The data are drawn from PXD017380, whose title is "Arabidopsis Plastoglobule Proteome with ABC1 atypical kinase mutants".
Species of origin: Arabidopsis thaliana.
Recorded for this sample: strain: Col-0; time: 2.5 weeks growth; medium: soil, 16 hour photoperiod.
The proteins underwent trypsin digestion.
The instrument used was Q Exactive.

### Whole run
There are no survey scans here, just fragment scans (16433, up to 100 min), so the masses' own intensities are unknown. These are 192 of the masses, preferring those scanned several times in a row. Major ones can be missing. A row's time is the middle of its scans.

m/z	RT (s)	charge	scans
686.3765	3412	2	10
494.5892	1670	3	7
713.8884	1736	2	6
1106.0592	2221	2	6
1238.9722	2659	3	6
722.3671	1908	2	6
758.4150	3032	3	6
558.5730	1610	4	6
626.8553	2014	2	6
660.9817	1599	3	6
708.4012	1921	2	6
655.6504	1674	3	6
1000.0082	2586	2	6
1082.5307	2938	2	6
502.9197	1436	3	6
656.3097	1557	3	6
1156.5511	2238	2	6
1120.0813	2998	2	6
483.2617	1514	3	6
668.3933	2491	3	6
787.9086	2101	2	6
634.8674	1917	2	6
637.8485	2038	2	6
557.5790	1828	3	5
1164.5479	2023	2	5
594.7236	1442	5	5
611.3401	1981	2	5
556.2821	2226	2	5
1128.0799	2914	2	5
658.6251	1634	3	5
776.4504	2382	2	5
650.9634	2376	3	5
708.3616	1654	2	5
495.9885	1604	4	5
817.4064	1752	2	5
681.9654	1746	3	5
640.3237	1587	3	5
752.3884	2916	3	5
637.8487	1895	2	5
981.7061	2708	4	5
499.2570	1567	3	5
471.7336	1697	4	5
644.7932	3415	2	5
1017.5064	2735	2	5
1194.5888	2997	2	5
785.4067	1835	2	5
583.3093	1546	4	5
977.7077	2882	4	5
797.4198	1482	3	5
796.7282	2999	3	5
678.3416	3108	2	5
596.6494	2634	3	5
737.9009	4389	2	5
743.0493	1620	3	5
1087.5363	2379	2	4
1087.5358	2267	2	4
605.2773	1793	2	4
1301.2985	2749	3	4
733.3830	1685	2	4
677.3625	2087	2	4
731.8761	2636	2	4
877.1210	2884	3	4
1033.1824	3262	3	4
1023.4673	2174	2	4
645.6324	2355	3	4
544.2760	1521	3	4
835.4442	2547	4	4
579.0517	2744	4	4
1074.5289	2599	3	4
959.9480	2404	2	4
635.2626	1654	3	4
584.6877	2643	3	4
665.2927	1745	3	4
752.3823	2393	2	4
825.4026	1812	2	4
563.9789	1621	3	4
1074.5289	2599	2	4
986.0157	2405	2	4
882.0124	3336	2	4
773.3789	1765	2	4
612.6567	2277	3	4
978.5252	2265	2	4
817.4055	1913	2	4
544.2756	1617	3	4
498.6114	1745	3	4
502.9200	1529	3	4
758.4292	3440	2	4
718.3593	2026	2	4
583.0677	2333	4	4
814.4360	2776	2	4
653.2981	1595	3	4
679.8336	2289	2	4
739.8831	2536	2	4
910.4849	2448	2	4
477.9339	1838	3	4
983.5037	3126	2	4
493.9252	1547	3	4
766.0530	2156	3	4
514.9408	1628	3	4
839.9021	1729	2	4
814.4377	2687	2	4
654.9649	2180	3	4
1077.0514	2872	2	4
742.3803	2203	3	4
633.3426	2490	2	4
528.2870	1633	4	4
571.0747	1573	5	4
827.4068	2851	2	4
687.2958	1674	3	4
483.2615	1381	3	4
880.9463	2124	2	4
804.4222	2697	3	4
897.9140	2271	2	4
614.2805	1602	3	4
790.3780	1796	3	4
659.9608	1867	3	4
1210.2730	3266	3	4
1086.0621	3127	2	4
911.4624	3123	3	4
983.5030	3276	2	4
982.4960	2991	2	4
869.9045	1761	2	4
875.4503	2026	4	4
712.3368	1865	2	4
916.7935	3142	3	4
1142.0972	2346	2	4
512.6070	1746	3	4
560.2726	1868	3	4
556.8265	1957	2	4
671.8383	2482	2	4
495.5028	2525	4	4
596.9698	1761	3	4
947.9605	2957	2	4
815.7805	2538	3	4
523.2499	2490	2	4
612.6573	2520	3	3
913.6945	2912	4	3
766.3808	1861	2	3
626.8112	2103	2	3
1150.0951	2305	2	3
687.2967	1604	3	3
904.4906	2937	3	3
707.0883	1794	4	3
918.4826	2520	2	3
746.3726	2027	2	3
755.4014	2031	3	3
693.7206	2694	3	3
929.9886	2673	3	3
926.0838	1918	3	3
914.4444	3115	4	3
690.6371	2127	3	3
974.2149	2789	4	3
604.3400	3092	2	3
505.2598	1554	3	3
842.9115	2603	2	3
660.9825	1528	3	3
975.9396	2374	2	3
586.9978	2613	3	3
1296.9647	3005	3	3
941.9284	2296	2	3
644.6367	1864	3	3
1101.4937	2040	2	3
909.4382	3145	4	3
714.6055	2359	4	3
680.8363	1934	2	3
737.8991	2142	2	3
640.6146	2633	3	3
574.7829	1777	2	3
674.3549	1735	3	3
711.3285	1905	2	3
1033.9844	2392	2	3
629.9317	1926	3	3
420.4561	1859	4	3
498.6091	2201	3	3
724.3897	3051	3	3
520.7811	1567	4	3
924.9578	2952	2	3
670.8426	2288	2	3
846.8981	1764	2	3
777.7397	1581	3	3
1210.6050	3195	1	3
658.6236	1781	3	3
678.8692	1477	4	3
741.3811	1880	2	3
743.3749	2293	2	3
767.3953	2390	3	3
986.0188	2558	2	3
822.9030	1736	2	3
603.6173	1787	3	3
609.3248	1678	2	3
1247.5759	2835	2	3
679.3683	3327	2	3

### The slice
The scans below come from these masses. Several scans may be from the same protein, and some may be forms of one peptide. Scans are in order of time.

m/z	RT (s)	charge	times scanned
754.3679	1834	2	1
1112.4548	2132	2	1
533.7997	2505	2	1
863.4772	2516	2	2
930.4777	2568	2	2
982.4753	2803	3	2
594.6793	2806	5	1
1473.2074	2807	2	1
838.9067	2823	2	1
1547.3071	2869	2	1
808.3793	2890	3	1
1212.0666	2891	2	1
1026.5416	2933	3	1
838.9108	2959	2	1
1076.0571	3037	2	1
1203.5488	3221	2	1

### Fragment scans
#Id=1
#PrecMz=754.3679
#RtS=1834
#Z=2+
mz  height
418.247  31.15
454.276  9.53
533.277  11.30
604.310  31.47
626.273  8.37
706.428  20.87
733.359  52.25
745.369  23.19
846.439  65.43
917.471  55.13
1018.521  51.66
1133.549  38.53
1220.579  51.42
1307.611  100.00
Fragment assignments:
418.247 y4
533.277 y5 +D
604.310 y6 +A
733.359 y7 +E
846.439 y8 +L
917.471 y9 +A
1018.521 y10 +T
1133.549 y11 +D
1220.579 y12 +S
1307.611 y13 +S
745.369 precursor-H2O^2+
Suggested sequence: SLSSDTALEADGVSR
Confidence: confident
Other contenders: none found

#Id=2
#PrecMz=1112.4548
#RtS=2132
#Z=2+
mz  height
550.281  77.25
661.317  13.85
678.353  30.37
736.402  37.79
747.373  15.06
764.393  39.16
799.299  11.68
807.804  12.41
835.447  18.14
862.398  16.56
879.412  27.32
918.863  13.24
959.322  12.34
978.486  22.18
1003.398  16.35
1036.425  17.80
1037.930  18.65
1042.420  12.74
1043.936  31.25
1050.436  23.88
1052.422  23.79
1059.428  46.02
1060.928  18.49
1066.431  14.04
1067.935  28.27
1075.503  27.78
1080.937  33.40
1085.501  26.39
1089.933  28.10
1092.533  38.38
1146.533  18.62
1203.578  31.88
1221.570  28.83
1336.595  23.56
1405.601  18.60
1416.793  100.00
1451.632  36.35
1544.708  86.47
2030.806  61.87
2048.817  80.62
Fragment assignments: none made
Suggested sequence: no reliable match

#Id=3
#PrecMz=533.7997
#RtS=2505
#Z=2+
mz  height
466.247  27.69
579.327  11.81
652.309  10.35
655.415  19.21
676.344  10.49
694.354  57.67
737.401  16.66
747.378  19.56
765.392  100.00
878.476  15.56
Fragment assignments:
466.247 b4
579.327 b5 +L
694.354 b6 +D
765.392 b7 +A
878.476 b8 +I
676.344 b6-H2O
747.378 b7-H2O
737.401 a7
Suggested sequence: HSQLLDAIGL
Confidence: confident
Other contenders: none found

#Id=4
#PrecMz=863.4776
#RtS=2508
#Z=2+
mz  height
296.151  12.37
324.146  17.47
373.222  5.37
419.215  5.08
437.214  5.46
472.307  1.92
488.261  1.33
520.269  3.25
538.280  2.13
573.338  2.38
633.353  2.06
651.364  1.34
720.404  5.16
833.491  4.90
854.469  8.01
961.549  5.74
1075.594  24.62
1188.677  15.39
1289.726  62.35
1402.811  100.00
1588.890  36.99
Fragment assignments:
373.222 y3 +PTR
573.338 y5 +TV
720.404 y6 +F
833.491 y7 +L
961.549 y8 +Q
1075.594 y9 +N
1188.677 y10 +I
1289.726 y11 +T
1402.811 y12 +I
1588.890 y13 +W
324.146 b2 +HW
538.280 b4 +IT
651.364 b5 +I
520.269 b4-H2O
633.353 b5-H2O
296.151 a2
854.469 precursor-H2O^2+
Suggested sequence: HWITINQLFTVPTR
Confidence: confident
Other contenders: none found

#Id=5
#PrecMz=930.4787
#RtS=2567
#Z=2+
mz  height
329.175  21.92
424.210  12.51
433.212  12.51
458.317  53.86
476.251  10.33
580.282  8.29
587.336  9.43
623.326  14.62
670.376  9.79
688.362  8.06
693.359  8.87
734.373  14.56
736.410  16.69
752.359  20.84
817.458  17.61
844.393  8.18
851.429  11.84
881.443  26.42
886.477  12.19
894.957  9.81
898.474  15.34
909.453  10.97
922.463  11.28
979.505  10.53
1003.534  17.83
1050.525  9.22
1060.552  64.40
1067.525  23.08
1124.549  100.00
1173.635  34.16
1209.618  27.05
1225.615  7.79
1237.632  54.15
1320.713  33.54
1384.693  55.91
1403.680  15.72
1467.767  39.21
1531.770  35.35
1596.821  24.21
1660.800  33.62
Fragment assignments:
587.336 y5
734.373 y6 +M(ox)
881.443 y7 +F
1067.525 y8 +W
1124.549 y9 +G
1237.632 y10 +L
1384.693 y11 +F
1531.770 y12 +F
1660.800 y13 +E
894.957 y14^2+ +K
476.251 b4
623.326 b5 +F
736.410 b6 +L
979.505 b8 +GW
670.376 y6-CH4SO
1003.534 y8-CH4SO
1060.552 y9-CH4SO
1173.635 y10-CH4SO
1467.767 y12-CH4SO
1596.821 y13-CH4SO
1209.618 b10-CH4SO
898.474 precursor-CH4SO^2+
Suggested sequence: AKEFFLGWFM(ox)EPLTK
Confidence: confident
Other contenders: none found

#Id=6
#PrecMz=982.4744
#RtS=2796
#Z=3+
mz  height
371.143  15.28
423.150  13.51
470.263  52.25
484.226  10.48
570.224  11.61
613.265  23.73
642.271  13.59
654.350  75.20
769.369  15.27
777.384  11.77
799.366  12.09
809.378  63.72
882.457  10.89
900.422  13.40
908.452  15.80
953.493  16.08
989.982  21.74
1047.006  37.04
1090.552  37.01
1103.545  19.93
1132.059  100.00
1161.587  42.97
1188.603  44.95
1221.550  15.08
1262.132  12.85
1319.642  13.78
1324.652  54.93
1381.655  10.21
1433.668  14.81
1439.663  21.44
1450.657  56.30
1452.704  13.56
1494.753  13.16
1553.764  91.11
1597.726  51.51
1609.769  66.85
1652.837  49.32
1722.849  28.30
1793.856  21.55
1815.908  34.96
Fragment assignments:
470.263 y4
654.350 y6 +PS
769.369 y7 +D
882.457 y8 +L
953.493 y9 +A
1090.552 y10 +H
1161.587 y11 +A
1324.652 y12 +Y
1452.704 y13 +Q
1553.764 y14 +T
777.384 y14^2+
1652.837 y15 +V
1815.908 y16 +Y
908.452 y16^2+
989.982 y17^2+ +Y
1047.006 y18^2+ +N
1103.545 y19^2+ +L
1132.059 y20^2+ +G
1188.603 y21^2+ +L
1262.132 y22^2+ +F
1319.642 y23^2+ +D
423.150 b4
570.224 b5 +F
Suggested sequence: GSYDFLGLNYYVTQYAHALDPSPPEK
Confidence: confident
Other contenders: none found

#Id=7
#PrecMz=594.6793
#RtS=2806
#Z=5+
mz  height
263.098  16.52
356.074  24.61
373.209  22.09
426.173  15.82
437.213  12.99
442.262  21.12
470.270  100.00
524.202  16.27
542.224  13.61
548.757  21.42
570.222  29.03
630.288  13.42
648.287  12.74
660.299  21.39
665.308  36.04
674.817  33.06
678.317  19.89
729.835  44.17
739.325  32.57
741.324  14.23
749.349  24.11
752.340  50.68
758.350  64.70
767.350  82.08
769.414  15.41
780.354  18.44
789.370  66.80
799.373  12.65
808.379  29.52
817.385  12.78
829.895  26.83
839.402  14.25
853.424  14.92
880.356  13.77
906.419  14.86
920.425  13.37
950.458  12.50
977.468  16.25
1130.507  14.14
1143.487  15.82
Fragment assignments:
373.209 y3 +PEK
470.270 y4 +P
906.419 y8
977.468 y9 +A
674.817 y12^2+ +YAH
789.370 y14^2+ +TQ
920.425 y16^2+ +YV
570.222 b5
853.424 b8 +LGL
1130.507 b10 +NY
548.757 y10-H2O^2+
729.835 y13-H2O^2+
780.354 y14-H2O^2+
829.895 y15-H2O^2+
665.308 b6-H2O
426.173 int. YDF
Suggested sequence: GSYDFLGLNYYVTQYAHALDPSPPEK plus an aluminium ion in place of three protons (+23.958 Da), site not determined
Confidence: tentative
Other contenders: none found

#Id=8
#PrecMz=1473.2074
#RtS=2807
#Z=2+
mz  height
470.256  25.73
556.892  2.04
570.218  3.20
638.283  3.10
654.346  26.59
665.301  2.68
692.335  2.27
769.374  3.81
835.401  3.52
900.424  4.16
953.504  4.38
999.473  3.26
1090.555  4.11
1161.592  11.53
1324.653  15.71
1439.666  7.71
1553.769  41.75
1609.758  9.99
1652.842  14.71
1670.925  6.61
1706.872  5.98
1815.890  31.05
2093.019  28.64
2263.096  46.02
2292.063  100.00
The same neutral mass as scan 6, at another charge and at about the same time. Shared peaks include scan 6's y7, y9, y10, y11, y12, y14, y15 and y16.
Fragment assignments:
470.256 y4
654.346 y6 +PS
769.374 y7 +D
953.504 y9 +AL
1090.555 y10 +H
1161.592 y11 +A
1324.653 y12 +Y
1553.769 y14 +TQ
1652.842 y15 +V
1815.890 y16 +Y
2093.019 y18 +NY
2263.096 y20 +GL
570.218 b5
2292.063 b20
665.301 b6-H2O
835.401 b8-H2O
Suggested sequence: GSYDFLGLNYYVTQYAHALDPSPPEK
Confidence: confident
Other contenders: none found

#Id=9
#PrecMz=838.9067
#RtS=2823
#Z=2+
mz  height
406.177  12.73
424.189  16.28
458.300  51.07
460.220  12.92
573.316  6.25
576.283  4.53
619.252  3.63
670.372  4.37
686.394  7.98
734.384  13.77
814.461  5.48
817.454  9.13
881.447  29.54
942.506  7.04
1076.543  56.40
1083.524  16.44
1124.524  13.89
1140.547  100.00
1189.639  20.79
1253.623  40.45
Fragment assignments:
458.300 y4
734.384 y6 +M(ox)E
881.447 y7 +F
1083.524 y8 +W(ox)
1140.547 y9 +G
1253.623 y10 +L
424.189 b3 +EFF
817.454 y7-CH4SO
1076.543 y9-CH4SO
1189.639 y10-CH4SO
406.177 b3-H2O
576.283 b5-H2O
Suggested sequence: EFFLGW(ox)FM(ox)EPLTK
Confidence: fairly confident
Other contenders: none found

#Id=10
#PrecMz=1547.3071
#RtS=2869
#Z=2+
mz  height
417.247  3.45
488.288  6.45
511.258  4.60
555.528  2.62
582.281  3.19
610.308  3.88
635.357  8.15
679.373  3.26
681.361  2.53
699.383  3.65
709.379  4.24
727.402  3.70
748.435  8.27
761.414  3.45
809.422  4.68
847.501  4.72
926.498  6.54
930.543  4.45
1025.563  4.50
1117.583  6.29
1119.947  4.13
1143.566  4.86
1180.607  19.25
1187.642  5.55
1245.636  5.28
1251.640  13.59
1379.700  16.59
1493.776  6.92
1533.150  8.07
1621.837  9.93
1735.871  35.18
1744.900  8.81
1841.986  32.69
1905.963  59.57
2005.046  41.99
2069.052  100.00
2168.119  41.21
Fragment assignments:
417.247 y4
488.288 y5 +A
635.357 y6 +F
748.435 y7 +L
847.501 y8 +V
1180.607 y11 +GEM(ox)
1251.640 y12 +A
1379.700 y13 +Q
1621.837 y15 +EI
1735.871 y16 +N
1905.963 y18 +GL
2069.052 y19 +Y
2168.119 y20 +V
727.402 b8
926.498 b10 +AQ
1025.563 b11 +V
1245.636 b13 +YG
930.543 y9-CH4SO
1187.642 y12-CH4SO
1841.986 y18-CH4SO
2005.046 y19-CH4SO
709.379 b8-H2O
Suggested sequence: VVSVGDGIAQVYGLNEIQAGEM(ox)VLFANGVK
Confidence: confident
Other contenders: none found

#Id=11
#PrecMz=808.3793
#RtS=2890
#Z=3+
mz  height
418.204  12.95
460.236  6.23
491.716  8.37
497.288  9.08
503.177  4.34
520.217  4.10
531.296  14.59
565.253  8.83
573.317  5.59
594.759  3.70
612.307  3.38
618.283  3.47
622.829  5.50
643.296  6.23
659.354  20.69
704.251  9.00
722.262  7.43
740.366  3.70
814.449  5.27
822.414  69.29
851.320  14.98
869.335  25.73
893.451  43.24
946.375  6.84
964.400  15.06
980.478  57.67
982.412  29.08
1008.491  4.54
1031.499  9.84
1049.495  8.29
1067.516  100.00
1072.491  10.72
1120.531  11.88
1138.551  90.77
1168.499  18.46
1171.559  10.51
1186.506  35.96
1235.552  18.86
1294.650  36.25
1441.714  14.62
Fragment assignments:
418.204 y4
531.296 y5 +I
659.354 y6 +Q
822.414 y7 +Y
893.451 y8 +A
980.478 y9 +S
1067.516 y10 +S
1138.551 y11 +A
1294.650 y13 +GV
1441.714 y14 +F
722.262 b6
869.335 b7 +F
982.412 b8 +I
1186.506 b10 +FG
1049.495 y10-H2O
1120.531 y11-H2O
1008.491 y19-NH3^2+
503.177 b4-NH3
704.251 b6-H2O
851.320 b7-H2O
964.400 b8-H2O
1168.499 b10-H2O
Suggested sequence: QDFESDFIFGVASSAYQIEGGR
Confidence: confident
Other contenders: none found

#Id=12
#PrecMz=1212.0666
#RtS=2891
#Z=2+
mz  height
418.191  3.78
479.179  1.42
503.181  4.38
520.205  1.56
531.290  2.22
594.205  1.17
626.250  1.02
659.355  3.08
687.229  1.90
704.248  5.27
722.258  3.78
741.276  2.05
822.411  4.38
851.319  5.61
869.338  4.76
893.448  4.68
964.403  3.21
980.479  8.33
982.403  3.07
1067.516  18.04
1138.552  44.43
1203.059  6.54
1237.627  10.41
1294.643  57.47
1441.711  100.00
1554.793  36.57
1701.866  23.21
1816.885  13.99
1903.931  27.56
The same neutral mass as scan 11, at another charge and at about the same time. The peaks in common include scan 11's y6, y7, y8, y9, y10, y11, y13 and y14.
Fragment assignments:
531.290 y5
659.355 y6 +Q
822.411 y7 +Y
893.448 y8 +A
980.479 y9 +S
1067.516 y10 +S
1138.552 y11 +A
1237.627 y12 +V
1294.643 y13 +G
1441.711 y14 +F
1554.793 y15 +I
1701.866 y16 +F
1816.885 y17 +D
1903.931 y18 +S
520.205 b4
722.258 b6 +SD
869.338 b7 +F
982.403 b8 +I
503.181 b4-NH3
704.248 b6-H2O
851.319 b7-H2O
964.403 b8-H2O
1203.059 precursor-H2O^2+
479.179 int. DFES
Suggested sequence: QDFESDFIFGVASSAYQIEGGR
Confidence: confident
Other contenders: none found

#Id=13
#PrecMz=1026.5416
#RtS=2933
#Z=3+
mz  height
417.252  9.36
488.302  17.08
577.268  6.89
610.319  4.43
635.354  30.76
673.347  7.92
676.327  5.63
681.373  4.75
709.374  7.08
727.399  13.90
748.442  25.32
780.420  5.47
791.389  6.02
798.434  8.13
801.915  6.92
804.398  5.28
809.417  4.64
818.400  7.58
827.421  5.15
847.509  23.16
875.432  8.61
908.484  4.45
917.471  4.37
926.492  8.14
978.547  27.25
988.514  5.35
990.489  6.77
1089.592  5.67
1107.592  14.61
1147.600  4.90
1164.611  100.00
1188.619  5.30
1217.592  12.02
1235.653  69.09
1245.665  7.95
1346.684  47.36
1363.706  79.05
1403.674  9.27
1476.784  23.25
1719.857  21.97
Against scan 10, the neutral mass is about 16.00 Da lighter. Recurring here: scan 10's b8, b10, y4, y6, y7 and y8. Moved by the same mass: scan 10's y11 to 1164.611, y12 to 1235.653, y13 to 1363.706, y16 to 1719.857.
Fragment assignments:
417.252 y4
635.354 y6 +FA
748.442 y7 +L
847.509 y8 +V
978.547 y9 +M
1107.592 y10 +E
1164.611 y11 +G
1235.653 y12 +A
1363.706 y13 +Q
1476.784 y14 +I
1719.857 y16 +NE
727.399 b8
798.434 b9 +A
926.492 b10 +Q
1188.619 b12 +VY
1245.665 b13 +G
1089.592 y10-H2O
1147.600 y11-NH3
1346.684 y13-NH3
673.347 y13-H2O^2+
780.420 b9-H2O
908.484 b10-H2O
Suggested sequence: VVSVGDGIAQVYGLNEIQAGEMVLFANGVK
Confidence: confident
Other contenders: none found

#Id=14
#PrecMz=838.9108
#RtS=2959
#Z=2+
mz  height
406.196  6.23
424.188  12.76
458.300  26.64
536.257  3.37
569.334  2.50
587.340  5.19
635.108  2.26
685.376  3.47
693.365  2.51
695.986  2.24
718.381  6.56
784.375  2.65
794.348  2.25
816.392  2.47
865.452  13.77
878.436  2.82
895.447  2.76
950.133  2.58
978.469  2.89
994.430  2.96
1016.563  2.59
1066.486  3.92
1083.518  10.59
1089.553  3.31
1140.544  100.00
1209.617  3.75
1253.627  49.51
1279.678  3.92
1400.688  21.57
The same precursor as scan 9, but 2 min later. A modification may sit on another residue here, which would move the fragments between the two sites. The peaks in common include that scan's b3, y4, y8, y9 and y10.
Fragment assignments:
458.300 y4
587.340 y5 +E
718.381 y6 +M
865.452 y7 +F
1083.518 y8 +W(diox)
1140.544 y9 +G
1253.627 y10 +L
1400.688 y11 +F
424.188 b3 +EFF
569.334 y5-H2O
1066.486 y8-NH3
794.348 b6-H2O
Suggested sequence: EFFLGW(diox)FMEPLTK
Confidence: fairly confident
Other contenders: none found

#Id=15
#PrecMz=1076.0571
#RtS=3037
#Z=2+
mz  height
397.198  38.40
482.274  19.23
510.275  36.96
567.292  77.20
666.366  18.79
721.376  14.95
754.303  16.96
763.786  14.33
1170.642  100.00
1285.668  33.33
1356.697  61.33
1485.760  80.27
Fragment assignments:
1170.642 y11
1285.668 y12 +D
1356.697 y13 +A
1485.760 y14 +E
510.275 b4
567.292 b5 +G
666.366 b6 +V
Suggested sequence: (pyro)-QVWLGVEADPLAQSDDLLAK
Confidence: fairly confident
Other contenders: none found

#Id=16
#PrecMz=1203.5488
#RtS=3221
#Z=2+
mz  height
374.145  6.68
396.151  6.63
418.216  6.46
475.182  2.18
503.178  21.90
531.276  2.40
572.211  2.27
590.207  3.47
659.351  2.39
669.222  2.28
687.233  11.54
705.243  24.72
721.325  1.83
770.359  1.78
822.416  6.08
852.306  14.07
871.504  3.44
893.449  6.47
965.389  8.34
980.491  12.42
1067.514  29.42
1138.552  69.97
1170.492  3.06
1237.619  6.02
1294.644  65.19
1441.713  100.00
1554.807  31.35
Compared with scan 11, this peptide measures about 17.03 Da lighter. The peaks in common include scan 11's y6, y7, y8, y9, y10, y11, y13 and y14. Moved by the same mass: that scan's b6 to 705.243, b7 to 852.306, b8 to 965.389.
Fragment assignments:
659.351 y6
822.416 y7 +Y
893.449 y8 +A
980.491 y9 +S
1067.514 y10 +S
1138.552 y11 +A
1237.619 y12 +V
1294.644 y13 +G
1441.713 y14 +F
1554.807 y15 +I
503.178 b4
590.207 b5 +S
705.243 b6 +D
852.306 b7 +F
965.389 b8 +I
687.233 b6-H2O
475.182 a4
Suggested sequence: (pyro)-QDFESDFIFGVASSAYQIEGGR
Confidence: confident
Other contenders: none found

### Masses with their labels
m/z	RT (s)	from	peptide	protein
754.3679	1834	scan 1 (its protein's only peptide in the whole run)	SLSSDTALEADGVSR	Anthranilate phosphoribosyltransferase (F4I5H7) (rests on one peptide)
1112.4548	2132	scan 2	unknown	-
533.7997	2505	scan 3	HSQLLDAIGL	T8L23.23
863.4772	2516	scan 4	HWITINQLFTVPTR	TGG2
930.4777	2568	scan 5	AKEFFLGWFM(ox)EPLTK	TGG2
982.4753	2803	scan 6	GSYDFLGLNYYVTQYAHALDPSPPEK	TGG2
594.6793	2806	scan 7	GSYDFLGLNYYVTQYAHALDPSPPEK, carrying an aluminium ion in place of three protons (+23.958 Da) at an undetermined site (only a guess)	TGG2, if the peptide is right
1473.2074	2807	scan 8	GSYDFLGLNYYVTQYAHALDPSPPEK	TGG2
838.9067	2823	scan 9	EFFLGW(ox)FM(ox)EPLTK	TGG2 (or a close relative)
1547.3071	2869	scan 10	VVSVGDGIAQVYGLNEIQAGEM(ox)VLFANGVK	ATPA
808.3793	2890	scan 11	QDFESDFIFGVASSAYQIEGGR	TGG2
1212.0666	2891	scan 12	QDFESDFIFGVASSAYQIEGGR	TGG2
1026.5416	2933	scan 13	VVSVGDGIAQVYGLNEIQAGEMVLFANGVK	ATPA
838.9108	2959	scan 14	EFFLGW(diox)FMEPLTK	TGG2 (or a close relative)
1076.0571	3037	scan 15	(pyro)-QVWLGVEADPLAQSDDLLAK	Protein RETICULATA-RELATED 1, chloroplastic (A0A654G4D5)
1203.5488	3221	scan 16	(pyro)-QDFESDFIFGVASSAYQIEGGR	TGG2

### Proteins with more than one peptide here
- Scans 4, 5, 6, 8, 9, 11, 12, 14 and 16: 5 peptides of Myrosinase 2 (TGG2, Q9C5C2). These scans cover residues 53-74, 211-224, 307-321 and 349-374 of its 547 residues. 1 of the peptides could also come from a close relative. Scan 7 may belong here too.